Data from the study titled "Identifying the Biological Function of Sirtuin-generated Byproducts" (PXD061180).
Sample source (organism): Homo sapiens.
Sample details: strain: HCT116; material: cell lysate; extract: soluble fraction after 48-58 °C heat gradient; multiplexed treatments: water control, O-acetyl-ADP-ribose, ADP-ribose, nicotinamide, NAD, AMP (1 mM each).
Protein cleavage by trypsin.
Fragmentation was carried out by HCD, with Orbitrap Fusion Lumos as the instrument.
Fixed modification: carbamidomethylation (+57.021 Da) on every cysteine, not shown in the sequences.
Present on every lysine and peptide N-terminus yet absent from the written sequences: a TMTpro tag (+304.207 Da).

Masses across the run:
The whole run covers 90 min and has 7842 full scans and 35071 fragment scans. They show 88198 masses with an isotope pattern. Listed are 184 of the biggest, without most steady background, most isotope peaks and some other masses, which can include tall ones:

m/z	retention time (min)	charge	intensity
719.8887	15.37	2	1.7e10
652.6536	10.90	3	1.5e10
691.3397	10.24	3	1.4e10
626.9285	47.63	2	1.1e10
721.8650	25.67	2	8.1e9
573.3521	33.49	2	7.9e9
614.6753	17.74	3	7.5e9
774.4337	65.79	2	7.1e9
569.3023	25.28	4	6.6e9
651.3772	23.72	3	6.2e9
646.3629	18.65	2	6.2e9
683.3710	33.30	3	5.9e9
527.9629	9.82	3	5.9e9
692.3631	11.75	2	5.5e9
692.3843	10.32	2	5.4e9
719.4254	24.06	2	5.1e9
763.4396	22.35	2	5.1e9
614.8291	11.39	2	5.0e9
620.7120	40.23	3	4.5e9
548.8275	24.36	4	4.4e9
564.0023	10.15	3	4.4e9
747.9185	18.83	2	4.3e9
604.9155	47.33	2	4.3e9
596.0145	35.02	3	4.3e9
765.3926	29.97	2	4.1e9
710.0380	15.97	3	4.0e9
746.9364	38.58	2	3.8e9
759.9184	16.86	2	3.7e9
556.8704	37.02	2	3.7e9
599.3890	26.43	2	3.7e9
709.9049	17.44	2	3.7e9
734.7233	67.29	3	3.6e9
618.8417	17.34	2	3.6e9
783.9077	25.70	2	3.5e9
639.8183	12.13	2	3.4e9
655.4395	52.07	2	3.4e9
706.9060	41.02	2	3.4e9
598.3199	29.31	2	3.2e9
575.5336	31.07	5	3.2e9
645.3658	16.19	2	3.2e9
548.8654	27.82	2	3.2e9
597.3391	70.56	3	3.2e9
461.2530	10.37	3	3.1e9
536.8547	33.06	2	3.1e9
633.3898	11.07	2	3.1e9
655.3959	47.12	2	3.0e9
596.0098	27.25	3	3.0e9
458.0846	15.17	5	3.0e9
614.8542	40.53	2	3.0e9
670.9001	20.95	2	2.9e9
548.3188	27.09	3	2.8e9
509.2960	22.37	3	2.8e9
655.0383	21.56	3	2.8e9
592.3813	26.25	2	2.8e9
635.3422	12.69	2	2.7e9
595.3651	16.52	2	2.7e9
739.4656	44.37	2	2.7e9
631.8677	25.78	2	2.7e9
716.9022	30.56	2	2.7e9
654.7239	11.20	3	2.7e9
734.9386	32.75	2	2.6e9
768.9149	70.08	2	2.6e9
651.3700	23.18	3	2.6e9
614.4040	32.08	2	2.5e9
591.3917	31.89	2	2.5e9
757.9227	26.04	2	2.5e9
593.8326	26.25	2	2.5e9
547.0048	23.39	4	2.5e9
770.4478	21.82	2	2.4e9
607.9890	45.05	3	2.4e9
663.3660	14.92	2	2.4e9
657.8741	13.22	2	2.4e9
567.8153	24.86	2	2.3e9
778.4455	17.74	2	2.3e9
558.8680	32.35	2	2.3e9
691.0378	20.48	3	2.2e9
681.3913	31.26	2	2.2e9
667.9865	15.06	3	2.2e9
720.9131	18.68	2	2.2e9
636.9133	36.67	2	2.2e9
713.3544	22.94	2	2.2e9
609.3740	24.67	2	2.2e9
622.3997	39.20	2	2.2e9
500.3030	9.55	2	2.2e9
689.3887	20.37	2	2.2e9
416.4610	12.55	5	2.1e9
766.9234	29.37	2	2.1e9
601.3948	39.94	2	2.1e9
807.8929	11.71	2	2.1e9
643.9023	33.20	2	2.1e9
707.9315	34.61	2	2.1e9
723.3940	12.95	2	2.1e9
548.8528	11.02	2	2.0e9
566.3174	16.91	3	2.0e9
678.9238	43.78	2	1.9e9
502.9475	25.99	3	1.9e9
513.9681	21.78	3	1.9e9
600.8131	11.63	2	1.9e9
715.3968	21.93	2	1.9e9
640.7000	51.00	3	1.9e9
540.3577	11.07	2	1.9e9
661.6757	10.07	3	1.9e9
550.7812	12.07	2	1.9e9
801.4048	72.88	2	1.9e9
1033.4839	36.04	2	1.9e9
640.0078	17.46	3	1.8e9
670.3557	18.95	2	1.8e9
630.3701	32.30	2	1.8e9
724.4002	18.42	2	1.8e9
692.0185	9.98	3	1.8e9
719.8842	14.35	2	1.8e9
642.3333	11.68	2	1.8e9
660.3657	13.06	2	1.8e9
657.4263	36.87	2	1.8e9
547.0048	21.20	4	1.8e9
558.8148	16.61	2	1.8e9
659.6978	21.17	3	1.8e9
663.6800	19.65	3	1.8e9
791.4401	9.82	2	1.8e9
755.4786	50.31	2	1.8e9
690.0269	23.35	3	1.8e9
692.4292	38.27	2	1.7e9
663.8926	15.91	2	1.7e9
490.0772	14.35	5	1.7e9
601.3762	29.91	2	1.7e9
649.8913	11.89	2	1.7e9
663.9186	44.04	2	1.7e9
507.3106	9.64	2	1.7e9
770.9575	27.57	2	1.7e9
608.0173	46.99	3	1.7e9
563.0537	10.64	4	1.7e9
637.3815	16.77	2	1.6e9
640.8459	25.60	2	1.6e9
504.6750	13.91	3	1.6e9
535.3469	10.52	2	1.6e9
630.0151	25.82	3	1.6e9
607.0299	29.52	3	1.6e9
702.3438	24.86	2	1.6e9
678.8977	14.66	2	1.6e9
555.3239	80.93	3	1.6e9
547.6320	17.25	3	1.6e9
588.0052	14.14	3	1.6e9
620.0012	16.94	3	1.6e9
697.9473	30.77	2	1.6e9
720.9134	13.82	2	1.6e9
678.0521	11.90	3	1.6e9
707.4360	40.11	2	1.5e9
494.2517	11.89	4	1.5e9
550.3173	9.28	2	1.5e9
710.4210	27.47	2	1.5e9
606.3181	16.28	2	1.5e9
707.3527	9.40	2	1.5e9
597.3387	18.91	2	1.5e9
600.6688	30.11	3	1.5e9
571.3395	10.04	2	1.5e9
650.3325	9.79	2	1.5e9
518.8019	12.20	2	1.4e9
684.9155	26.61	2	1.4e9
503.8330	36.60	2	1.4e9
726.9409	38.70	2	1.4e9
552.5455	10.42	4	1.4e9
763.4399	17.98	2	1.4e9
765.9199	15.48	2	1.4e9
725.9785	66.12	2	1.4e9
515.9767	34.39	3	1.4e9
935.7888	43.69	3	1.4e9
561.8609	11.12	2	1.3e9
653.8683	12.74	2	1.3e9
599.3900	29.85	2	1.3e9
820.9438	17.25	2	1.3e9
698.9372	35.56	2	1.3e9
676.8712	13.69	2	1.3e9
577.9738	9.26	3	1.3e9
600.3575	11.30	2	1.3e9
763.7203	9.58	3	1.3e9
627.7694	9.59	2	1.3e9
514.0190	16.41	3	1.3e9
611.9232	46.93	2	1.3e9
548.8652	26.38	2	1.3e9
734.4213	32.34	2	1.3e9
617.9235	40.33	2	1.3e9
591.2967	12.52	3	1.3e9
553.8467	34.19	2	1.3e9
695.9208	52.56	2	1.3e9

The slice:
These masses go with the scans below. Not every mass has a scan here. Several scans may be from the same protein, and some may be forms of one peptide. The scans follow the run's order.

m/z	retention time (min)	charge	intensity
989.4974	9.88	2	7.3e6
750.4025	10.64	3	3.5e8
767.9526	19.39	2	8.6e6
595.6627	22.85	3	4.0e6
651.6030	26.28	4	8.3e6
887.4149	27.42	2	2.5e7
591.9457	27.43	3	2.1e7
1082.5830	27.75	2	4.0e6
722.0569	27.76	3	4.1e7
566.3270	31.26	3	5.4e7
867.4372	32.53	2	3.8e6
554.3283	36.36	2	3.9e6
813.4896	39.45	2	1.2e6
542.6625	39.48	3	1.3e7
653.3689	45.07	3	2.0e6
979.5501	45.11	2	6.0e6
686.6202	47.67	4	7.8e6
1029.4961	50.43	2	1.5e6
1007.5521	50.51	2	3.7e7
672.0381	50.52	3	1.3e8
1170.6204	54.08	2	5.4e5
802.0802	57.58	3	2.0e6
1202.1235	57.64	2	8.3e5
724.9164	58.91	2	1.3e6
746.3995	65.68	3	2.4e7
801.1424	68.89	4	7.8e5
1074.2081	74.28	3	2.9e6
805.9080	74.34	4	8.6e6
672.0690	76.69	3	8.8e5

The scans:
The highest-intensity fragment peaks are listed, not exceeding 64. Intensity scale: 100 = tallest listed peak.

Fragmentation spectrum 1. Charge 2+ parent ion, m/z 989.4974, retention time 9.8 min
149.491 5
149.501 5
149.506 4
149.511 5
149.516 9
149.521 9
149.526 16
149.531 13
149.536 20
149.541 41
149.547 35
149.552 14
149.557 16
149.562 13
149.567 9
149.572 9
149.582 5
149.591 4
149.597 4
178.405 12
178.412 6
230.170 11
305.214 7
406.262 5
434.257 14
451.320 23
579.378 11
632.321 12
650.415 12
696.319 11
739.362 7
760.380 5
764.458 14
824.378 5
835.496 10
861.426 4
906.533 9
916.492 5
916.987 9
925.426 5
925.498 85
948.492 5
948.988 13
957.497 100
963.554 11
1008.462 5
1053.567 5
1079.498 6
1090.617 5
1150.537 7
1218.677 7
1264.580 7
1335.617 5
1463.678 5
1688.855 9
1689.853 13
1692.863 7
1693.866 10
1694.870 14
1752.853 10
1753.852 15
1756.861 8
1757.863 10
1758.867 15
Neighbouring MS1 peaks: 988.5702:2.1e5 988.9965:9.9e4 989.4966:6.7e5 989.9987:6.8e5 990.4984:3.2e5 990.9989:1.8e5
Likeliest peptide: EM(ox)DQTM(ox)AANAQK
Assignment confidence: 0.99
From: UMP-CMP kinase (CMPK1, P30085)
Ions assigned:
m/z 305.214: cleaved tag
m/z 406.262: a1+
m/z 434.257: b1+
m/z 451.320: y1+
m/z 579.378: y2+
m/z 632.321: b3-CH4SO+
m/z 650.415: y3+
m/z 696.319: b3+
m/z 760.380: b4-CH4SO+
m/z 764.458: y4+
m/z 824.378: b4+
m/z 835.496: y5+
m/z 861.426: b5-CH4SO+
m/z 906.533: y6+
m/z 925.426: b5+
m/z 957.497: precursor-CH4SO++
m/z 1008.462: b6-CH4SO+
m/z 1053.567: y7+
m/z 1079.498: b7-CH4SO+
m/z 1090.617: y8-CH4SO+
m/z 1150.537: b8-CH4SO+
m/z 1218.677: y9-CH4SO+
m/z 1264.580: b9-CH4SO+
m/z 1335.617: b10-CH4SO+
m/z 1463.678: b11-CH4SO+

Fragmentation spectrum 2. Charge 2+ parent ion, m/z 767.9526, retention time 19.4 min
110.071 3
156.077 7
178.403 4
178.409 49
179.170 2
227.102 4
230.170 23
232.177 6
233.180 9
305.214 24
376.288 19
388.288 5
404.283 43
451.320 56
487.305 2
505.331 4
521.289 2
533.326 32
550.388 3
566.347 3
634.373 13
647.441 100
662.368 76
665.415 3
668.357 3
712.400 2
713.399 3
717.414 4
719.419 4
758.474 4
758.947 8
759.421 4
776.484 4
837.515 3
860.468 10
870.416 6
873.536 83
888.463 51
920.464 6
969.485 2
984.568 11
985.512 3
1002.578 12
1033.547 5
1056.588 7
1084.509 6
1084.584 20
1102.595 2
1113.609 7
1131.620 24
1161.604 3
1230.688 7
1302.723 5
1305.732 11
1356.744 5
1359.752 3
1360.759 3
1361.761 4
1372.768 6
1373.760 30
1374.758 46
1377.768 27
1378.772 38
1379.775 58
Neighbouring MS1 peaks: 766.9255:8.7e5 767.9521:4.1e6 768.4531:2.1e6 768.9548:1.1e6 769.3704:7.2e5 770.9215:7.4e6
Likeliest peptide: VEEPEPVK
Assignment confidence: 0.99
From: SKA complex subunit 1 (SKA1, Q96BD8)
Ions assigned:
m/z 227.102: int EP
m/z 305.214: cleaved tag
m/z 376.288: a1+
m/z 404.283: b1+
m/z 451.320: y1+
m/z 505.331: a2+
m/z 533.326: b2+
m/z 550.388: y2+
m/z 634.373: a3+
m/z 647.441: y3+
m/z 662.368: b3+
m/z 758.474: y4-H2O+
m/z 758.947: precursor-H2O++
m/z 759.421: b4+
m/z 776.484: y4+
m/z 860.468: a5+
m/z 873.536: y5+
m/z 888.463: b5+
m/z 984.568: y6-H2O+
m/z 985.512: b6+
m/z 1002.578: y6+
m/z 1056.588: a7+
m/z 1084.584: b7+
m/z 1113.609: y7-H2O+
m/z 1131.620: y7+

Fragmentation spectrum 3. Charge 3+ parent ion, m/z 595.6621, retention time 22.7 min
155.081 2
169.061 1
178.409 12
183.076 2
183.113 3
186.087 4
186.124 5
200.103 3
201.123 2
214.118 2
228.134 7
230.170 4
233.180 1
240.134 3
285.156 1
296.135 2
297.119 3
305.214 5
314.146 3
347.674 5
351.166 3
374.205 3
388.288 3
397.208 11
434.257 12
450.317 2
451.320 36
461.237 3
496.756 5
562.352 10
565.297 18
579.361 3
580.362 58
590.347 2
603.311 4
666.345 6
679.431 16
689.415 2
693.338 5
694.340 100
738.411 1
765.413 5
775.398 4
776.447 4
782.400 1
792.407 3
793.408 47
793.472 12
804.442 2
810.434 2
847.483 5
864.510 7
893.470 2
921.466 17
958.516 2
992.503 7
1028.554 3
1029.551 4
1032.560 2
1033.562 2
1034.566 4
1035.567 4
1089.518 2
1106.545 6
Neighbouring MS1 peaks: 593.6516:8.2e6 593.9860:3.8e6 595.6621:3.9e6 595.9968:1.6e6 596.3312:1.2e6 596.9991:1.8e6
Likeliest peptide: EMEVQANVEK
Assignment confidence: 0.99
From: Plexin-A1 (PLXNA1, Q9UIW2)
Ions assigned:
m/z 186.087: int AN
m/z 186.124: int NV-CO
m/z 200.103: int QA
m/z 214.118: int NV
m/z 228.134: int VQ
m/z 285.156: int ANV
m/z 305.214: cleaved tag
m/z 314.146: int QAN
m/z 434.257: b1+
m/z 451.320: y1+
m/z 562.352: y2-H2O+
m/z 565.297: b2+
m/z 580.362: y2+
m/z 666.345: a3+
m/z 679.431: y3+
m/z 694.340: b3+
m/z 765.413: a4+
m/z 775.398: b4-H2O+
m/z 776.447: y4-NH3+
m/z 793.408: b4+
m/z 793.472: y4+
m/z 847.483: y5-NH3+
m/z 864.510: y5+
m/z 893.470: a5+
m/z 921.466: b5+
m/z 992.503: b6+
m/z 1089.518: b7-NH3+
m/z 1106.545: b7+

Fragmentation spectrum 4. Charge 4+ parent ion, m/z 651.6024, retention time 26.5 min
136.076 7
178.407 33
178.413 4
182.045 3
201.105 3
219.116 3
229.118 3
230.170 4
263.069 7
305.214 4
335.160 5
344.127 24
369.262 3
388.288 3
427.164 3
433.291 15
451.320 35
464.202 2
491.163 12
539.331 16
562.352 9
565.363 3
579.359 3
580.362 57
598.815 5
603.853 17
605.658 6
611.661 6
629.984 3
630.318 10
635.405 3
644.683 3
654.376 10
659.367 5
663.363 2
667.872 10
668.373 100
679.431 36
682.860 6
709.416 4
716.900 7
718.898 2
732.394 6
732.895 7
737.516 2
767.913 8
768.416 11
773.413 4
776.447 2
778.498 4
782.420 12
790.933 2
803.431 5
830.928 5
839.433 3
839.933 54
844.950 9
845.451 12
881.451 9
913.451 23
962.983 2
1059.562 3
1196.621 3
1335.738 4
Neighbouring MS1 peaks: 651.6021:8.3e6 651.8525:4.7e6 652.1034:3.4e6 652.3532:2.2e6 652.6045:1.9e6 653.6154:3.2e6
Likeliest peptide: KQPDEEPMDM(ox)VVEK
Assignment confidence: 0.99
From: Protein O-GlcNAcase (OGA, O60502)
Ions assigned:
m/z 229.118: int VE
m/z 263.069: int DM(ox)
m/z 305.214: cleaved tag
m/z 344.127: int PMD
m/z 369.262: b1++
m/z 433.291: b2++
m/z 451.320: y1+
m/z 491.163: int PMDM(ox)
m/z 539.331: b4++
m/z 562.352: y2-H2O+
m/z 580.362: y2+
m/z 603.853: b5++
m/z 659.367: b6-H2O++
m/z 668.373: b6++
m/z 679.431: y3+
m/z 716.900: b7++
m/z 737.516: b1+
m/z 773.413: b8-H2O++
m/z 778.498: y4+
m/z 782.420: b8++
m/z 830.928: b9-H2O++
m/z 839.933: b9++
m/z 913.451: b10++
m/z 962.983: b11++
m/z 1335.738: b6+

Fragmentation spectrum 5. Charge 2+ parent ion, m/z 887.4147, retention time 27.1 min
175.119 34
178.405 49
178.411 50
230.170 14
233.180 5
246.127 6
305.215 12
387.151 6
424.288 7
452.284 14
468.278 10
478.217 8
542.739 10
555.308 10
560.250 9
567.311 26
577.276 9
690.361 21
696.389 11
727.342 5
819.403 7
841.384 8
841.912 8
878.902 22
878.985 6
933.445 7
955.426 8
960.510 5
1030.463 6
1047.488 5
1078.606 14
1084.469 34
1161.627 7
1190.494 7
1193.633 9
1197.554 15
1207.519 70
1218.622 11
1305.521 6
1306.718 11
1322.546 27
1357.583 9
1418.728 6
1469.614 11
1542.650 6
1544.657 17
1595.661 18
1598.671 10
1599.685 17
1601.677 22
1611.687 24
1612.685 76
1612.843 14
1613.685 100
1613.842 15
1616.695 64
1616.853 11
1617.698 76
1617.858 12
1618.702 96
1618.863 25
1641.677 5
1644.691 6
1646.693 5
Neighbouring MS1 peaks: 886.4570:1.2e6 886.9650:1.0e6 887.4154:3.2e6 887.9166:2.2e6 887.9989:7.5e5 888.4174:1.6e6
Likeliest peptide: FDCNNEICIER
Assignment confidence: 0.99
From: UMP-CMP kinase (CMPK1, P30085)
Ions assigned:
m/z 175.119: y1+
m/z 305.215: cleaved tag
m/z 424.288: a1+
m/z 452.284: b1+
m/z 560.250: y4-NH3+
m/z 567.311: b2+
m/z 577.276: y4+
m/z 690.361: y5+
m/z 727.342: b3+
m/z 819.403: y6+
m/z 841.384: b4+
m/z 878.902: precursor-NH3++
m/z 933.445: y7+
m/z 955.426: b5+
m/z 1030.463: y8-NH3+
m/z 1047.488: y8+
m/z 1084.469: b6+
m/z 1190.494: y9-NH3+
m/z 1197.554: b7+
m/z 1207.519: y9+
m/z 1305.521: y10-NH3+
m/z 1322.546: y10+
m/z 1357.583: b8+

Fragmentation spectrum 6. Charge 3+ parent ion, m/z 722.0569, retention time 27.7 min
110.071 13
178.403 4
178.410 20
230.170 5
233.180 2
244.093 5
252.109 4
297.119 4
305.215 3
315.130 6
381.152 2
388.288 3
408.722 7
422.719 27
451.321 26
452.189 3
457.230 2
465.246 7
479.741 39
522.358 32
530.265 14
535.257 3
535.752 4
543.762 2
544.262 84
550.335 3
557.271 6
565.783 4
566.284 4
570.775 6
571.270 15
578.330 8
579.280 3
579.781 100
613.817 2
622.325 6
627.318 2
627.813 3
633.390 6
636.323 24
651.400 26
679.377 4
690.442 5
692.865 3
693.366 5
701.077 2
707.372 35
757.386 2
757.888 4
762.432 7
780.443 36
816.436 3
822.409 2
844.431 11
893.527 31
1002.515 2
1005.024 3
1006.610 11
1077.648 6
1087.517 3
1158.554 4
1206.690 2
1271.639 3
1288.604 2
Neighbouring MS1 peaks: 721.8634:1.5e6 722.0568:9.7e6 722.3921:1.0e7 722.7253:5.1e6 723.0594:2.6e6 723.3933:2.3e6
Likeliest peptide: CIEHNEALLEEAK
Assignment confidence: 0.99
From: Receptor-interacting serine/threonine-protein kinase 1 (RIPK1, Q13546)
Ions assigned:
m/z 110.071: imm. H
m/z 244.093: int NE
m/z 252.109: int HN
m/z 297.119: int NEA-H2O
m/z 305.215: cleaved tag
m/z 315.130: int NEA
m/z 381.152: int EHN
m/z 422.719: b4++
m/z 451.321: y1+
m/z 452.189: int HNEA
m/z 465.246: b1+
m/z 479.741: b5++
m/z 522.358: y2+
m/z 535.257: b6-H2O++
m/z 535.752: b6-NH3++
m/z 544.262: b6++
m/z 550.335: a2+
m/z 570.775: b7-H2O++
m/z 571.270: b7-NH3++
m/z 578.330: b2+
m/z 579.781: b7++
m/z 627.318: b8-H2O++
m/z 627.813: b8-NH3++
m/z 633.390: y3-H2O+
m/z 636.323: b8++
m/z 651.400: y3+
m/z 679.377: a3+
m/z 692.865: b9++
m/z 693.366: b9++ isotope
m/z 707.372: b3+
m/z 757.386: b10++
m/z 762.432: y4-H2O+
m/z 780.443: y4+
m/z 816.436: a4+
m/z 844.431: b4+
m/z 893.527: y5+
m/z 1006.610: y6+
m/z 1077.648: y7+
m/z 1087.517: b6+
m/z 1158.554: b7+
m/z 1206.690: y8+
m/z 1271.639: b8+

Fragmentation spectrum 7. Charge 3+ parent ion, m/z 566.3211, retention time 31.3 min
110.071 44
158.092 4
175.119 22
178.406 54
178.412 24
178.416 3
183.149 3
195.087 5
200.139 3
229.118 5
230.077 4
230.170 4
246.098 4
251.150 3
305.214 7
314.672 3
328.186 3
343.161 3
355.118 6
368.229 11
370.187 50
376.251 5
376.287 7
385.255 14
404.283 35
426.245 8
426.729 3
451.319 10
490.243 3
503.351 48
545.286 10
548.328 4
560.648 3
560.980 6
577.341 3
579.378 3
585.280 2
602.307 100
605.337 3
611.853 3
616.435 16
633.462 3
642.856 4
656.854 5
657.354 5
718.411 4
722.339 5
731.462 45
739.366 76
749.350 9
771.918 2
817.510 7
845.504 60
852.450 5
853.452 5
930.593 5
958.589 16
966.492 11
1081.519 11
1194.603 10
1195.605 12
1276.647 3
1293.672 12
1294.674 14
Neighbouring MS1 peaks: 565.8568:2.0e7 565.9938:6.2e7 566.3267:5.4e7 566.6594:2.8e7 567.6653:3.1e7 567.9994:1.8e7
Likeliest peptide: VVLDNIHGCPLR
Assignment confidence: 0.99
From: FAST kinase domain-containing protein 2, mitochondrial (FASTKD2, Q9NYY8)
Ions assigned:
m/z 110.071: imm. H
m/z 158.092: y1-NH3+
m/z 175.119: y1+
m/z 195.087: int HG
m/z 229.118: int LD
m/z 230.077: int DN
m/z 251.150: int IH
m/z 305.214: cleaved tag
m/z 328.186: int VLD
m/z 343.161: int LDN
m/z 355.118: int HGC
m/z 368.229: y3-NH3+
m/z 370.187: y6++
m/z 376.287: a1+
m/z 385.255: y3+
m/z 404.283: b1+
m/z 426.729: y7++
m/z 503.351: b2+
m/z 545.286: y4+
m/z 548.328: b7++
m/z 560.648: precursor-NH3+++
m/z 560.980: precursor-NH3+++ isotope
m/z 585.280: y5-NH3+
m/z 602.307: y5+
m/z 616.435: b3+
m/z 656.854: b9++
m/z 657.354: b9++ isotope
m/z 722.339: y6-NH3+
m/z 731.462: b4+
m/z 739.366: y6+
m/z 817.510: a5+
m/z 845.504: b5+
m/z 852.450: y7+
m/z 853.452: y7+ isotope
m/z 930.593: a6+
m/z 958.589: b6+
m/z 966.492: y8+
m/z 1081.519: y9+
m/z 1194.603: y10+
m/z 1195.605: y10+ isotope
m/z 1276.647: y11-NH3+
m/z 1293.672: y11+
m/z 1294.674: y11+ isotope

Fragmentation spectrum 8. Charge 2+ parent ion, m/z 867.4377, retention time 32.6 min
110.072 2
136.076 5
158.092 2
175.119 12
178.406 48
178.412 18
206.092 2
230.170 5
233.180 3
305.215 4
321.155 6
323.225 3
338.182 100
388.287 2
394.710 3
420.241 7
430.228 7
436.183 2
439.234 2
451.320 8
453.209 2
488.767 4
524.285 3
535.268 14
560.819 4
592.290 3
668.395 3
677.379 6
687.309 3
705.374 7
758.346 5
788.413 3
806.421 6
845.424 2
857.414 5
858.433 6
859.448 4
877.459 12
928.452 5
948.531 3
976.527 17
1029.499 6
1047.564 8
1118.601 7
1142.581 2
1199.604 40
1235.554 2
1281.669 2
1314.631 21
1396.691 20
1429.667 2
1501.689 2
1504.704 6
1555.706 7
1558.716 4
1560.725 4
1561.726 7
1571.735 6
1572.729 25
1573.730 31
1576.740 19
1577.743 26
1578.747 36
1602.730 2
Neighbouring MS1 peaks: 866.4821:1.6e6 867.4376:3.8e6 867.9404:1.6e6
Likeliest peptide: DDGLTAVAAYDYR
Assignment confidence: 0.99
From: Plexin-A1 (PLXNA1, Q9UIW2)
Ions assigned:
m/z 136.076: imm. Y
m/z 158.092: y1-NH3+
m/z 175.119: y1+
m/z 305.215: cleaved tag
m/z 321.155: y2-NH3+
m/z 338.182: y2+
m/z 420.241: b1+
m/z 436.183: y3-NH3+
m/z 453.209: y3+
m/z 535.268: b2+
m/z 592.290: b3+
m/z 677.379: a4+
m/z 687.309: y5+
m/z 705.374: b4+
m/z 758.346: y6+
m/z 788.413: b5-H2O+
m/z 806.421: b5+
m/z 857.414: y7+
m/z 858.433: precursor-H2O++
m/z 859.448: b6-H2O+
m/z 877.459: b6+
m/z 928.452: y8+
m/z 948.531: a7+
m/z 976.527: b7+
m/z 1029.499: y9+
m/z 1047.564: b8+
m/z 1118.601: b9+
m/z 1142.581: y10+
m/z 1199.604: y11+
m/z 1281.669: b10+
m/z 1314.631: y12+
m/z 1396.691: b11+

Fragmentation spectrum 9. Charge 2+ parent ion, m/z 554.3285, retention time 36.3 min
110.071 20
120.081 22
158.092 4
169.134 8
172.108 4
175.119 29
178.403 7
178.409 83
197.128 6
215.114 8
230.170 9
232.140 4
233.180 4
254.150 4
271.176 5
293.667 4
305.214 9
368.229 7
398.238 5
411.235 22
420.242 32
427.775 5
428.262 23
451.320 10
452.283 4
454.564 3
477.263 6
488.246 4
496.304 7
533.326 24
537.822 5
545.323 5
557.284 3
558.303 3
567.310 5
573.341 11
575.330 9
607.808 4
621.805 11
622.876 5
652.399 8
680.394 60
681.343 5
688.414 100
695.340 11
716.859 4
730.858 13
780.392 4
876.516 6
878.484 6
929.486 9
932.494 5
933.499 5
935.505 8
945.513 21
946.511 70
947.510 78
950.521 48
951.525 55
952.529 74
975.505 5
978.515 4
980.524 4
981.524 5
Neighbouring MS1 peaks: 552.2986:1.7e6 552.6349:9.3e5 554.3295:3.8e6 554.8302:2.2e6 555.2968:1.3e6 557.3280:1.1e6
Likeliest peptide: DLFPVGR
Assignment confidence: 0.99
From: Quinone oxidoreductase-like protein 1 (CRYZL1, O95825)
Ions assigned:
m/z 120.081: imm. F
m/z 158.092: y1-NH3+
m/z 175.119: y1+
m/z 215.114: y2-NH3+
m/z 232.140: y2+
m/z 254.150: int PVG
m/z 305.214: cleaved tag
m/z 411.235: y4-NH3+
m/z 420.242: b1+
m/z 428.262: y4+
m/z 533.326: b2+
m/z 545.323: precursor-H2O++
m/z 558.303: y5-NH3+
m/z 575.330: y5+
m/z 652.399: a3+
m/z 680.394: b3+
m/z 688.414: y6+
m/z 876.516: b5+

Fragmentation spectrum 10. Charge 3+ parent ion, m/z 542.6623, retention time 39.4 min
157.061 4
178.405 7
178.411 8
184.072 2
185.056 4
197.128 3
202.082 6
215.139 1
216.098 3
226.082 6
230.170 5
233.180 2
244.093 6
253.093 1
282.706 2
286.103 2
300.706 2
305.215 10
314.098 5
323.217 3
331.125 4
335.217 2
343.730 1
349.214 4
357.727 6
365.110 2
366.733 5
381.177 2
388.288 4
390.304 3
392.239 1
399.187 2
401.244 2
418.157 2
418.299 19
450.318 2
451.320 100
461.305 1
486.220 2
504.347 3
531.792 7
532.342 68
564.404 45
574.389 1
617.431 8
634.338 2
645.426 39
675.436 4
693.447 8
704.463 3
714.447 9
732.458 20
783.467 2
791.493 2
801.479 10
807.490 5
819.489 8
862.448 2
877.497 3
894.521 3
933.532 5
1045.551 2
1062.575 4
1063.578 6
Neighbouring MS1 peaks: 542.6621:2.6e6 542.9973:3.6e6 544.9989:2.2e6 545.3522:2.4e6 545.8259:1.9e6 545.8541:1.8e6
Likeliest peptide: LNLSSNELK
Assignment confidence: 0.99
From: Leucine-rich repeat-containing protein 40 (LRRC40, Q9H9A6)
Ions assigned:
m/z 184.072: int SN-H2O
m/z 202.082: int SN
m/z 216.098: int NE-CO
m/z 226.082: int NE-H2O
m/z 244.093: int NE
m/z 282.706: y2++
m/z 305.215: cleaved tag
m/z 331.125: int SNE
m/z 390.304: a1+
m/z 418.157: int SSNE
m/z 418.299: b1+
m/z 451.320: y1+
m/z 504.347: a2+
m/z 532.342: b2+
m/z 564.404: y2+
m/z 617.431: a3+
m/z 645.426: b3+
m/z 675.436: y3-H2O+
m/z 693.447: y3+
m/z 704.463: a4+
m/z 714.447: b4-H2O+
m/z 732.458: b4+
m/z 791.493: a5+
m/z 801.479: b5-H2O+
m/z 807.490: y4+
m/z 819.489: b5+
m/z 877.497: y5-NH3+
m/z 894.521: y5+
m/z 933.532: b6+
m/z 1045.551: b7-NH3+
m/z 1062.575: b7+
m/z 1063.578: b7+ isotope

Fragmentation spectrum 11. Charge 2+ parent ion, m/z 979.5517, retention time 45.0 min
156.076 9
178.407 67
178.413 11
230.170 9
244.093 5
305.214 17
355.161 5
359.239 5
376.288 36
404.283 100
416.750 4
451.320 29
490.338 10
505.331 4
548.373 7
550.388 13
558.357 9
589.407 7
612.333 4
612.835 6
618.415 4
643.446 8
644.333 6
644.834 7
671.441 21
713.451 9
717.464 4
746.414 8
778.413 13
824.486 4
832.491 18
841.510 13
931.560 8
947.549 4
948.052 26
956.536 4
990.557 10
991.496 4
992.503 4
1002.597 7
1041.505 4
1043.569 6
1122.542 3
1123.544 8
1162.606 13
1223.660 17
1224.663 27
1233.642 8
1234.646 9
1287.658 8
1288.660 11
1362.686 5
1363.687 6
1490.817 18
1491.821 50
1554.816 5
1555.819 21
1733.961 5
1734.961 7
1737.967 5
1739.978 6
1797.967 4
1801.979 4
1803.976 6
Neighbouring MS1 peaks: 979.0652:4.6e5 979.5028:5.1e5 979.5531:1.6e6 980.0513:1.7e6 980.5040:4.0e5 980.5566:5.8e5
Likeliest peptide: VPGLPM(ox)SDQYVK
Assignment confidence: 0.99
From: AP-3 complex subunit delta-1 (AP3D1, O14617)
Ions assigned:
m/z 305.214: cleaved tag
m/z 376.288: a1+
m/z 404.283: b1+
m/z 451.320: y1+
m/z 550.388: y2+
m/z 558.357: b3+
m/z 612.333: y8-CH4SO++
m/z 612.835: y8-CH4SO++ isotope
m/z 643.446: a4+
m/z 644.333: y8++
m/z 644.834: y8++ isotope
m/z 671.441: b4+
m/z 713.451: y3+
m/z 824.486: y4-NH3+
m/z 841.510: y4+
m/z 947.549: precursor-CH4SO++
m/z 956.536: y5+
m/z 1043.569: y6+
m/z 1223.660: y8-CH4SO+
m/z 1287.658: y8+
m/z 1288.660: y8+ isotope
m/z 1490.817: y11-CH4SO+
m/z 1554.816: y11+

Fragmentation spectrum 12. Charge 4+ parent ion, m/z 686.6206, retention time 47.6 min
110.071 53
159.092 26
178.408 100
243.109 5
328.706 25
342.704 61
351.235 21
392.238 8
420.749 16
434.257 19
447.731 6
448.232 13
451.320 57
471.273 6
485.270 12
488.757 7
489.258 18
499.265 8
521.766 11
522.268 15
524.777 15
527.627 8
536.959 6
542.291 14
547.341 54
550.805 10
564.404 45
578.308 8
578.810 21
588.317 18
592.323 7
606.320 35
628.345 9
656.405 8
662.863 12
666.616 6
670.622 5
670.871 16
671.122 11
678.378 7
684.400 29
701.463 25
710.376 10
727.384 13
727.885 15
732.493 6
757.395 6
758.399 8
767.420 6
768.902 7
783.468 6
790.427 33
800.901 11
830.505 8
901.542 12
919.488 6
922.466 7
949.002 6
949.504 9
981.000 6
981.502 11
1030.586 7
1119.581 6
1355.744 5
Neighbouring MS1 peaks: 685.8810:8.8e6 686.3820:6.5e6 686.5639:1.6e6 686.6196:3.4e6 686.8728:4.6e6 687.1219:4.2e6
Likeliest peptide: ELHVGENQIEM(ox)LEAEHLK
Assignment confidence: 0.99
From: Leucine-rich repeat-containing protein 40 (LRRC40, Q9H9A6)
Ions assigned:
m/z 110.071: imm. H
m/z 243.109: int NQ
m/z 342.704: b3++
m/z 351.235: y3++
m/z 392.238: b4++
m/z 420.749: b5++
m/z 434.257: b1+
m/z 451.320: y1+
m/z 485.270: b6++
m/z 542.291: b7++
m/z 547.341: b2+
m/z 564.404: y2+
m/z 578.308: y17++++
m/z 606.320: b8++
m/z 656.405: a3+
m/z 662.863: b9++
m/z 670.622: precursor-CH4SO++++
m/z 670.871: precursor-CH4SO++++ isotope
m/z 671.122: precursor-CH4SO++++ 2nd isotope
m/z 678.378: y9-CH4SO++
m/z 684.400: b3+
m/z 701.463: y3+
m/z 710.376: y9++
m/z 727.384: b10++
m/z 727.885: b10++ isotope
m/z 758.399: y10-NH3++
m/z 783.468: b4+
m/z 800.901: b11++
m/z 830.505: y4+
m/z 901.542: y5+
m/z 949.002: y14-CH4SO++
m/z 949.504: y14-CH4SO++ isotope
m/z 981.000: y14++
m/z 981.502: y14++ isotope
m/z 1030.586: y6+
m/z 1355.744: y9-CH4SO+

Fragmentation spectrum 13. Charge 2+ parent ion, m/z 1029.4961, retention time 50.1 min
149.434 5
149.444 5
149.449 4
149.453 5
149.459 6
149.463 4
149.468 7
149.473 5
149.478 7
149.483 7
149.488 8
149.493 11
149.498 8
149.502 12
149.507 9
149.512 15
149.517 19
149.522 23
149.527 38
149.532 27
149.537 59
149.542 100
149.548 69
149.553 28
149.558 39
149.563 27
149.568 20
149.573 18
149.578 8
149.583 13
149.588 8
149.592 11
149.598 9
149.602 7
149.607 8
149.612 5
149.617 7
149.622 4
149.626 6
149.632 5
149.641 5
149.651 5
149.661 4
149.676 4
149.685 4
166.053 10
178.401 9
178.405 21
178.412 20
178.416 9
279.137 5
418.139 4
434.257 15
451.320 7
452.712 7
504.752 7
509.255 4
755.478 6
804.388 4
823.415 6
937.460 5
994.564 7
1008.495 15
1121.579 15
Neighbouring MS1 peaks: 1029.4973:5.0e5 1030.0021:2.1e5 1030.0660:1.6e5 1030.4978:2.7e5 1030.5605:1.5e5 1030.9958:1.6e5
Likeliest peptide: EPYENAICEQQLIM(ox)
Assignment confidence: 0.85
Alternative assignments: another sequence or form (prob. 0.15)
From: Receptor-interacting serine/threonine-protein kinase 1 (RIPK1, Q13546)
Ions assigned:
m/z 166.053: y1+
m/z 279.137: y2+
m/z 434.257: b1+
m/z 823.415: b4+
m/z 937.460: b5+
m/z 1008.495: b6+
m/z 1121.579: b7+

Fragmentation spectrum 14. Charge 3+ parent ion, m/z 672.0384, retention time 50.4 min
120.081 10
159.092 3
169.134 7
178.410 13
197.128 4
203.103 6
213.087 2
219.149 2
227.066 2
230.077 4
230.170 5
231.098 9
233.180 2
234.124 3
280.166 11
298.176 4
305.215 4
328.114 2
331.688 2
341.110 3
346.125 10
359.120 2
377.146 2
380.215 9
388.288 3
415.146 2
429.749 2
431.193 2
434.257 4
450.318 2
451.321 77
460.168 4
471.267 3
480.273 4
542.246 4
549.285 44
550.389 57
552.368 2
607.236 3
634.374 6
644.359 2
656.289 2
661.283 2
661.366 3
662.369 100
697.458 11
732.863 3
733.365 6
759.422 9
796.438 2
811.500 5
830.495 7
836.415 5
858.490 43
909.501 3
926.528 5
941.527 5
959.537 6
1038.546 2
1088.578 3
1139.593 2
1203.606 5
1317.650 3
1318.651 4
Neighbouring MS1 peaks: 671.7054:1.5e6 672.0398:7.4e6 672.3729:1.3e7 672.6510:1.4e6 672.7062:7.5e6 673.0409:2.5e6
Likeliest peptide: EDLPVTEDNFVK
Assignment confidence: 0.99
From: Quinone oxidoreductase-like protein 1 (CRYZL1, O95825)
Ions assigned:
m/z 120.081: imm. F
m/z 169.134: int PV-CO
m/z 197.128: int PV
m/z 203.103: int TE-CO
m/z 213.087: int TE-H2O
m/z 230.077: int DN
m/z 231.098: int TE
m/z 280.166: int PVT-H2O
m/z 298.176: int PVT
m/z 305.215: cleaved tag
m/z 328.114: int TED-H2O
m/z 341.110: int EDN-H2O
m/z 346.125: int TED
m/z 359.120: int EDN
m/z 377.146: int DNF
m/z 434.257: b1+
m/z 451.321: y1+
m/z 460.168: int TEDN
m/z 542.246: int PVTED
m/z 549.285: b2+
m/z 550.389: y2+
m/z 634.374: a3+
m/z 644.359: b3-H2O+
m/z 656.289: int PVTEDN
m/z 662.369: b3+
m/z 697.458: y3+
m/z 759.422: b4+
m/z 811.500: y4+
m/z 830.495: a5+
m/z 858.490: b5+
m/z 909.501: y5-NH3+
m/z 926.528: y5+
m/z 941.527: b6-H2O+
m/z 959.537: b6+
m/z 1038.546: y6-NH3+
m/z 1088.578: b7+
m/z 1139.593: y7-NH3+
m/z 1203.606: b8+
m/z 1317.650: b9+
m/z 1318.651: b9+ isotope

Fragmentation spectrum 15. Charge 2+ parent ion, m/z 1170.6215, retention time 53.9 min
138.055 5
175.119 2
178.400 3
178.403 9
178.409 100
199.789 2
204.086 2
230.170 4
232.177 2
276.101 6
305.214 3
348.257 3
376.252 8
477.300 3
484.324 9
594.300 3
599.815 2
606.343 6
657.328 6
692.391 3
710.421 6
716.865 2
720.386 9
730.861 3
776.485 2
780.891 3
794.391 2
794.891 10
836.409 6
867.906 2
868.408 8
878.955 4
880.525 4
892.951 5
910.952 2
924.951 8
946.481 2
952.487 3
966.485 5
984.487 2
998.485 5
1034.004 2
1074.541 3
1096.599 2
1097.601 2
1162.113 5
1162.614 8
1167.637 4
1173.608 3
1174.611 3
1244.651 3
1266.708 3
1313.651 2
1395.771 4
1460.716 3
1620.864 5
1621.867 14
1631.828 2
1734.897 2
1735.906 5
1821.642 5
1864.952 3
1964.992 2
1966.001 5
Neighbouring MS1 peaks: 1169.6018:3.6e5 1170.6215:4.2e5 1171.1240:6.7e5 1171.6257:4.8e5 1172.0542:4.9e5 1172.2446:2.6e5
Likeliest peptide: ATENPEQVASEGLPEPVLR
Assignment confidence: 0.99
From: Large ribosomal subunit protein uL4m (MRPL4, Q9BYD3)
Ions assigned:
m/z 175.119: y1+
m/z 305.214: cleaved tag
m/z 348.257: a1+
m/z 376.252: b1+
m/z 477.300: b2+
m/z 484.324: y4+
m/z 606.343: b3+
m/z 692.391: a4+
m/z 710.421: y6+
m/z 720.386: b4+
m/z 880.525: y8+
m/z 946.481: b6+
m/z 1074.541: b7+
m/z 1096.599: y10+
m/z 1097.601: y10+ isotope
m/z 1162.113: precursor-NH3++
m/z 1162.614: precursor-NH3++ isotope
m/z 1167.637: y11+
m/z 1173.608: b8+
m/z 1174.611: b8+ isotope
m/z 1244.651: b9+
m/z 1266.708: y12+
m/z 1460.716: b11+
m/z 1620.864: y15+
m/z 1734.897: y16+
m/z 1964.992: y18+

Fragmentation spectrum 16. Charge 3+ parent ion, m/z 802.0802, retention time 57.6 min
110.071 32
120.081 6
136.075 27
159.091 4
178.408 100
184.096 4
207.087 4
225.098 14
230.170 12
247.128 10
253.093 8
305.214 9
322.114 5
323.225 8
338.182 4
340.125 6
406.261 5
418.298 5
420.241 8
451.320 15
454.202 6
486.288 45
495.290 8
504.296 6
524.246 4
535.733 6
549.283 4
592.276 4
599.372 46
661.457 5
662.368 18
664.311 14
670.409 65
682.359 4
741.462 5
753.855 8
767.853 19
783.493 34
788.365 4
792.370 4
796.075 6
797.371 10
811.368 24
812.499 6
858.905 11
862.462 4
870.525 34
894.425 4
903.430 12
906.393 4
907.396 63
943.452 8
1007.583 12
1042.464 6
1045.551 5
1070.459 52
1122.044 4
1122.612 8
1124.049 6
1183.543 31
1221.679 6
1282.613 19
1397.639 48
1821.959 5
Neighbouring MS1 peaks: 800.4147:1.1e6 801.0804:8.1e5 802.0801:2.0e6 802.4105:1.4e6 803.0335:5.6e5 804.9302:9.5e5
Likeliest peptide: EDLGAPEGMGTGSKAGYR
Assignment confidence: 0.30
Alternative assignments: another sequence or form (prob. 0.70)
Ions assigned:
m/z 136.075: imm. Y
m/z 305.214: cleaved tag
m/z 338.182: y2+
m/z 406.261: a1+
m/z 549.283: b2+
m/z 662.368: b3+
m/z 796.075: precursor-H2O+++

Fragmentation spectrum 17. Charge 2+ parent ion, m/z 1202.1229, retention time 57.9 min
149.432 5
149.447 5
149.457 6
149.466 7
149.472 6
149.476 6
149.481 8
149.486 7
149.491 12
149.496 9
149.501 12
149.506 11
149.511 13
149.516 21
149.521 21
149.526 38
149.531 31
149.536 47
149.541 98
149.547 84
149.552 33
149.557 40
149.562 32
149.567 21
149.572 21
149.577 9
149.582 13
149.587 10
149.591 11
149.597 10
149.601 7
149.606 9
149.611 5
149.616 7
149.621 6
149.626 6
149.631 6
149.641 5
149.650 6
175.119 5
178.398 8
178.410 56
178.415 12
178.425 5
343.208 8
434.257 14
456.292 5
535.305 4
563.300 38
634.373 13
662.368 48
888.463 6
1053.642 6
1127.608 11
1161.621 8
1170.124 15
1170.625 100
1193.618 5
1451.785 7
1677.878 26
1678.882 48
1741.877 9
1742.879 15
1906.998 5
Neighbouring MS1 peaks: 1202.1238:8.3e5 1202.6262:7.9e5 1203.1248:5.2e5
Likeliest peptide: EEVPEGM(ox)EEAAVASVVLPAR
Assignment confidence: 0.90
From: Bcl-2-like protein 13 (BCL2L13, Q9BXK5)
Ions assigned:
m/z 175.119: y1+
m/z 343.208: y3+
m/z 434.257: b1+
m/z 456.292: y4+
m/z 535.305: a2+
m/z 563.300: b2+
m/z 634.373: a3+
m/z 662.368: b3+
m/z 888.463: b5+
m/z 1053.642: y11+
m/z 1170.124: precursor-CH4SO++
m/z 1193.618: precursor-NH3++
m/z 1451.785: y15-CH4SO+
m/z 1677.878: y17-CH4SO+
m/z 1678.882: y17-CH4SO+ isotope
m/z 1741.877: y17+
m/z 1742.879: y17+ isotope

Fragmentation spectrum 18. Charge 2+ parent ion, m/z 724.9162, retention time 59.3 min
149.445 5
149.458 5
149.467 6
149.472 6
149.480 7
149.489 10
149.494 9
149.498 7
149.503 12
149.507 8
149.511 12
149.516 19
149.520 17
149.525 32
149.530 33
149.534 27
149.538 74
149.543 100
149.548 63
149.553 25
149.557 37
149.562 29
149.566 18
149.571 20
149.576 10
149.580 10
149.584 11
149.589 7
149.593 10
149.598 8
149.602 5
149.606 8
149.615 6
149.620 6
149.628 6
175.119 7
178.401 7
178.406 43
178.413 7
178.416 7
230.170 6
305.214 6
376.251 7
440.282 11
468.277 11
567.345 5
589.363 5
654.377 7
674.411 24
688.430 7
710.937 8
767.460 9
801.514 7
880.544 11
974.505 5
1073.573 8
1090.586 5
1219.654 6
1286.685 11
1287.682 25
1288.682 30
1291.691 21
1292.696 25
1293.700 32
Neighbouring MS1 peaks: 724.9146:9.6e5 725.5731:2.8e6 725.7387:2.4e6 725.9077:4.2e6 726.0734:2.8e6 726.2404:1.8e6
Likeliest peptide: AVNVICELAR
Assignment confidence: 0.90
From: AP-3 complex subunit delta-1 (AP3D1, O14617)
Ions assigned:
m/z 175.119: y1+
m/z 305.214: cleaved tag
m/z 376.251: b1+
m/z 589.363: b3+
m/z 688.430: b4+
m/z 801.514: b5+
m/z 974.505: y8+
m/z 1073.573: y9+
m/z 1090.586: b7+

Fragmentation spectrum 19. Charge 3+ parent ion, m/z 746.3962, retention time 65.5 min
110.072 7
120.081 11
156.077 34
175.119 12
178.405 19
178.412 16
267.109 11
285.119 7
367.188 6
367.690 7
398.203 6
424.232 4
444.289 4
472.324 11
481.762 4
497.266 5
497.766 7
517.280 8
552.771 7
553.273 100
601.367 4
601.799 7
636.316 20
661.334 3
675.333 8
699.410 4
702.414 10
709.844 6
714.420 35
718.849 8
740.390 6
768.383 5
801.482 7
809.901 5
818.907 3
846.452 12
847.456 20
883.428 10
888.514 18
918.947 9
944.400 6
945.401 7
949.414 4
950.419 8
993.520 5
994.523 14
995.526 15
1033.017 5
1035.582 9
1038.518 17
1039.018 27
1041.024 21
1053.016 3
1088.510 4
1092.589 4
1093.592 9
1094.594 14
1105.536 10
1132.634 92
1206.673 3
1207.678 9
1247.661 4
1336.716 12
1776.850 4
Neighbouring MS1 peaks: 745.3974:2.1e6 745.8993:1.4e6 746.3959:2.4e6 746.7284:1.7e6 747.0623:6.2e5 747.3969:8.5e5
Likeliest peptide: RPSANCDPFSVTEALIR
Assignment confidence: 0.99
From: Glutamine synthetase (GLUL, P15104)
Ions assigned:
m/z 120.081: imm. F
m/z 175.119: y1+
m/z 472.324: y4+
m/z 553.273: b7++
m/z 601.367: y5+
m/z 601.799: b8++
m/z 675.333: b9++
m/z 699.410: b4-NH3+
m/z 702.414: y6+
m/z 709.844: b10-H2O++
m/z 718.849: b10++
m/z 740.390: precursor-H2O+++
m/z 768.383: b11++
m/z 801.482: y7+
m/z 809.901: b12-H2O++
m/z 818.907: b12++
m/z 883.428: b13++
m/z 888.514: y8+
m/z 918.947: b14++
m/z 1035.582: y9+
m/z 1088.510: b7-NH3+
m/z 1105.536: b7+
m/z 1132.634: y10+
m/z 1247.661: y11+
m/z 1776.850: y16+

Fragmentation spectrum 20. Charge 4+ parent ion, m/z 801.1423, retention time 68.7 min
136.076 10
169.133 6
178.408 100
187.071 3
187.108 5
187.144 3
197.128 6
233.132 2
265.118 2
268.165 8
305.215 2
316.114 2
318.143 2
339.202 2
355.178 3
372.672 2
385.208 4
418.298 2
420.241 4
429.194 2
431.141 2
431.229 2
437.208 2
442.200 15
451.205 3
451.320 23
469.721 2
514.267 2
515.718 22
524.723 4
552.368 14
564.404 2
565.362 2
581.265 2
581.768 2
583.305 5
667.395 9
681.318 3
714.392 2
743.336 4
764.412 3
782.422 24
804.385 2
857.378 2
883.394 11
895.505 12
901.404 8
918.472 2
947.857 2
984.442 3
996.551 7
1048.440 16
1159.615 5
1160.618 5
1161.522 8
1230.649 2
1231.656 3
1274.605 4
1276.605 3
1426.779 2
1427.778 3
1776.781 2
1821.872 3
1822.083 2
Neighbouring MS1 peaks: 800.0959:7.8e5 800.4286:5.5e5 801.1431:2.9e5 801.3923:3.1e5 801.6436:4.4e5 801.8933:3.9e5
Likeliest peptide: DYCGTM(ox)IIDGEEAPVAYTLDDTK
Assignment confidence: 0.99
From: Amine oxidase [flavin-containing] B (MAOB, P27338)
Ions assigned:
m/z 136.076: imm. Y
m/z 268.165: int APV
m/z 305.215: cleaved tag
m/z 316.114: int GEE
m/z 339.202: int APVA
m/z 420.241: b1+
m/z 431.141: int DGEE
m/z 431.229: int PVAY
m/z 451.320: y1+
m/z 552.368: y2+
m/z 583.305: b2+
m/z 667.395: y3+
m/z 743.336: b3+
m/z 764.412: y4-H2O+
m/z 782.422: y4+
m/z 883.394: b5-H2O+
m/z 895.505: y5+
m/z 901.404: b5+
m/z 984.442: b6-CH4SO+
m/z 996.551: y6+
m/z 1048.440: b6+
m/z 1159.615: y7+
m/z 1160.618: y7+ isotope
m/z 1161.522: b7+
m/z 1230.649: y8+
m/z 1231.656: y8+ isotope
m/z 1274.605: b8+
m/z 1426.779: y10+
m/z 1427.778: y10+ isotope

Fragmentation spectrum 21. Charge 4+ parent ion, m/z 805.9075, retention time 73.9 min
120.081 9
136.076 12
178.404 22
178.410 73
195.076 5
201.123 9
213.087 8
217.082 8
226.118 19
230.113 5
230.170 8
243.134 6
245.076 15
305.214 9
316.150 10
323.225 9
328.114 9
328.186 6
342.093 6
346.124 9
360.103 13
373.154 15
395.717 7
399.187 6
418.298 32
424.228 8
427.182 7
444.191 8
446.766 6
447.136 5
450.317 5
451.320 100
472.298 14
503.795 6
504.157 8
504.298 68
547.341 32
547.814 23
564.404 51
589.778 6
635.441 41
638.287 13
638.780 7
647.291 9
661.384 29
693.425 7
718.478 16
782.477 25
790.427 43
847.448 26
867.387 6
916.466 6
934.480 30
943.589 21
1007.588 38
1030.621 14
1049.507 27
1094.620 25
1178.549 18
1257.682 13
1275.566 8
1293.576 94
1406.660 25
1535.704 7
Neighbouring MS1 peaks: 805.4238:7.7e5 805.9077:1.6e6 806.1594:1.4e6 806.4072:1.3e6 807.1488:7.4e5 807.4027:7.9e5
Likeliest peptide: LENEGSDEDIETDVLYSPQM(ox)ALK
Assignment confidence: 0.99
From: Protein O-GlcNAcase (OGA, O60502)
Ions assigned:
m/z 136.076: imm. Y
m/z 217.082: int TD
m/z 226.118: int PQ
m/z 243.134: int IE
m/z 245.076: int DE
m/z 305.214: cleaved tag
m/z 316.150: int TDV
m/z 328.114: int ETD-H2O
m/z 328.186: int DVL
m/z 342.093: int DED-H2O
m/z 346.124: int ETD
m/z 360.103: int DED
m/z 373.154: int PQM(ox)
m/z 418.298: b1+
m/z 444.191: int PQM(ox)A
m/z 447.136: int SDED
m/z 451.320: y1+
m/z 472.298: y6-CH4SO++
m/z 504.298: y6++
m/z 547.341: b2+
m/z 547.814: y7++
m/z 564.404: y2+
m/z 635.441: y3+
m/z 661.384: b3+
m/z 718.478: y4-CH4SO+
m/z 782.477: y4+
m/z 790.427: b4+
m/z 847.448: b5+
m/z 916.466: b6-H2O+
m/z 934.480: b6+
m/z 943.589: y6-CH4SO+
m/z 1007.588: y6+
m/z 1030.621: y7-CH4SO+
m/z 1049.507: b7+
m/z 1094.620: y7+
m/z 1178.549: b8+
m/z 1257.682: y8+
m/z 1275.566: b9-H2O+
m/z 1293.576: b9+
m/z 1406.660: b10+
m/z 1535.704: b11+

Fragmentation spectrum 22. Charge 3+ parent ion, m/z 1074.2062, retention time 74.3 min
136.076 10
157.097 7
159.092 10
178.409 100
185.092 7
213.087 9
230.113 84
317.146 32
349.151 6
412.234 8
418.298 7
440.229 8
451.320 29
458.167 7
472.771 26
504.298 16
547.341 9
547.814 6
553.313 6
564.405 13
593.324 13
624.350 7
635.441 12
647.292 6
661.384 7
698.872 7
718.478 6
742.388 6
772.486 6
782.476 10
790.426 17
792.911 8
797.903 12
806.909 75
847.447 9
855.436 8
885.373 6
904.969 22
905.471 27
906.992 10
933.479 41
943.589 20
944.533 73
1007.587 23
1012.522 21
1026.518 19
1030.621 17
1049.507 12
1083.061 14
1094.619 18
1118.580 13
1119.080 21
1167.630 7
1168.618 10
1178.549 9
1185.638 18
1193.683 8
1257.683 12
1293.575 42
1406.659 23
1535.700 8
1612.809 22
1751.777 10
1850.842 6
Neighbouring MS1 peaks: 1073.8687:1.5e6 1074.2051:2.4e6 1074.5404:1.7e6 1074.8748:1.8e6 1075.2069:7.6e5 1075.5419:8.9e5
The same neutral mass as scan 21, at another charge and at about the same time. Shared peaks include that scan's y2+, y3+, y4+, y6+, y6++, y7+, y7++ and y8+.
Likeliest peptide: LENEGSDEDIETDVLYSPQM(ox)ALK
Assignment confidence: 0.99
From: Protein O-GlcNAcase (OGA, O60502)
Ions assigned:
m/z 136.076: imm. Y
m/z 418.298: b1+
m/z 451.320: y1+
m/z 504.298: y6++
m/z 547.341: b2+
m/z 547.814: y7++
m/z 564.405: y2+
m/z 635.441: y3+
m/z 661.384: b3+
m/z 718.478: y4-CH4SO+
m/z 782.476: y4+
m/z 790.426: b4+
m/z 847.447: b5+
m/z 943.589: y6-CH4SO+
m/z 1007.587: y6+
m/z 1030.621: y7-CH4SO+
m/z 1049.507: b7+
m/z 1094.619: y7+
m/z 1178.549: b8+
m/z 1193.683: y8-CH4SO+
m/z 1257.683: y8+
m/z 1293.575: b9+
m/z 1406.659: b10+
m/z 1535.700: b11+
m/z 1751.777: b13+
m/z 1850.842: b14+

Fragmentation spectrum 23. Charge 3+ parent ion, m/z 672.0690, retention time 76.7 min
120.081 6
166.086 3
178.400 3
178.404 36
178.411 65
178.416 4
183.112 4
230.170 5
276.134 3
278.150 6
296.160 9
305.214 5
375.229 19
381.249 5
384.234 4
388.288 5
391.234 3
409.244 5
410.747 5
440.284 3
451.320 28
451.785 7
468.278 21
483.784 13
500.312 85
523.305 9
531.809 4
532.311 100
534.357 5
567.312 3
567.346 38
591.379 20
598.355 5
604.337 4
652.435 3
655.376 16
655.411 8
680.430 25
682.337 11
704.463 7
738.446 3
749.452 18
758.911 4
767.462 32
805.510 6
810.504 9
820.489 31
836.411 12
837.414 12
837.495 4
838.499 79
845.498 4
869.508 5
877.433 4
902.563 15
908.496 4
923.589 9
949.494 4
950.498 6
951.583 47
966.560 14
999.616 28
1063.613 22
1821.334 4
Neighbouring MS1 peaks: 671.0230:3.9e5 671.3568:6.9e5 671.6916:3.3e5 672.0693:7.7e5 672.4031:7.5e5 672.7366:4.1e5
Likeliest peptide: YVISAIPPTLGM(ox)K
Assignment confidence: 0.99
From: Amine oxidase [flavin-containing] B (MAOB, P27338)
Ions assigned:
m/z 278.150: int PPT-H2O
m/z 296.160: int PPT
m/z 305.214: cleaved tag
m/z 409.244: int IPPT
m/z 440.284: a1+
m/z 451.320: y1+
m/z 451.785: y6-CH4SO++
m/z 468.278: b1+
m/z 483.784: y6++
m/z 500.312: y7-CH4SO++
m/z 523.305: y7-H2O++
m/z 532.311: y7++
m/z 534.357: y2-CH4SO+
m/z 567.346: b2+
m/z 591.379: y3-CH4SO+
m/z 598.355: y2+
m/z 652.435: a3+
m/z 655.376: y3+
m/z 680.430: b3+
m/z 704.463: y4-CH4SO+
m/z 749.452: b4-H2O+
m/z 767.462: b4+
m/z 805.510: y5-CH4SO+
m/z 810.504: a5+
m/z 820.489: b5-H2O+
m/z 838.499: b5+
m/z 869.508: y5+
m/z 902.563: y6-CH4SO+
m/z 923.589: a6+
m/z 951.583: b6+
m/z 966.560: y6+
m/z 999.616: y7-CH4SO+
m/z 1063.613: y7+

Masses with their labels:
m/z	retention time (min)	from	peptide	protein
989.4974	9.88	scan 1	EM(ox)DQTM(ox)AANAQK	CMPK1
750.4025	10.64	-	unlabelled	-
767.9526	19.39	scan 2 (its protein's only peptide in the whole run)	VEEPEPVK	SKA1 (rests on one peptide)
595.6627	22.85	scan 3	EMEVQANVEK	PLXNA1
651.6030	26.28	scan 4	KQPDEEPMDM(ox)VVEK	OGA
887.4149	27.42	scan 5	FDCNNEICIER	CMPK1
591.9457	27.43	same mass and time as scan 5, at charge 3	FDCNNEICIER	CMPK1
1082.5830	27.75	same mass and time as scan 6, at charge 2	CIEHNEALLEEAK	RIPK1
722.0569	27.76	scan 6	CIEHNEALLEEAK	RIPK1
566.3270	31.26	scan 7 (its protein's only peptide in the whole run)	VVLDNIHGCPLR	FASTKD2 (rests on one peptide)
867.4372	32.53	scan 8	DDGLTAVAAYDYR	PLXNA1
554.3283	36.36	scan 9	DLFPVGR	CRYZL1
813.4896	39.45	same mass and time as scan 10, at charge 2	LNLSSNELK	LRRC40
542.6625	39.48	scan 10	LNLSSNELK	LRRC40
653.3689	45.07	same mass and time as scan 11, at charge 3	VPGLPM(ox)SDQYVK	AP3D1
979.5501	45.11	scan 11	VPGLPM(ox)SDQYVK	AP3D1
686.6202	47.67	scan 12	ELHVGENQIEM(ox)LEAEHLK	LRRC40
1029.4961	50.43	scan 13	EPYENAICEQQLIM(ox)	RIPK1
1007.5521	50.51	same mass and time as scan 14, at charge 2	EDLPVTEDNFVK	CRYZL1
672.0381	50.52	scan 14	EDLPVTEDNFVK	CRYZL1
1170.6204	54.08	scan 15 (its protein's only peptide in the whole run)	ATENPEQVASEGLPEPVLR	MRPL4 (rests on one peptide)
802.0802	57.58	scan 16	EDLGAPEGMGTGSKAGYR (only a guess)	-
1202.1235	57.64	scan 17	EEVPEGM(ox)EEAAVASVVLPAR	BCL2L13
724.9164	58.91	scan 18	AVNVICELAR	AP3D1
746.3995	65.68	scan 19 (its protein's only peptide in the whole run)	RPSANCDPFSVTEALIR	GLUL (rests on one peptide)
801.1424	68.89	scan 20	DYCGTM(ox)IIDGEEAPVAYTLDDTK	MAOB
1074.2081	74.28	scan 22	LENEGSDEDIETDVLYSPQM(ox)ALK	OGA
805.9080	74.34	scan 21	LENEGSDEDIETDVLYSPQM(ox)ALK	OGA
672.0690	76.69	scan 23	YVISAIPPTLGM(ox)K	MAOB

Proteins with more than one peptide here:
- Scans 1 and 5: 2 peptides of UMP-CMP kinase (CMPK1, P30085). These scans cover residues 75-86 and 120-130 of its 196 residues.
- Scans 3 and 8: 2 peptides of Plexin-A1 (PLXNA1, Q9UIW2). These scans cover residues 431-443 and 1344-1353 of its 1896 residues.
- Scans 4, 21 and 22: 2 peptides of Protein O-GlcNAcase (OGA, O60502). These scans cover residues 359-381 and 458-471 of its 916 residues.
- Scans 6 and 13: 2 peptides of Receptor-interacting serine/threonine-protein kinase 1 (RIPK1, Q13546). These scans cover residues 53-65 and 226-239 of its 671 residues.
- Scans 9 and 14: 2 peptides of Quinone oxidoreductase-like protein 1 (CRYZL1, O95825). These scans cover residues 23-34 and 58-64 of its 349 residues.
- Scans 10 and 12: 2 peptides of Leucine-rich repeat-containing protein 40 (LRRC40, Q9H9A6). These scans cover residues 202-210 and 269-286 of its 602 residues.
- Scans 11 and 18: 2 peptides of AP-3 complex subunit delta-1 (AP3D1, O14617). These scans cover residues 203-212 and 715-726 of its 1153 residues.
- Scans 20 and 23: 2 peptides of Amine oxidase [flavin-containing] B (MAOB, P27338). These scans cover residues 259-271 and 310-332 of its 520 residues.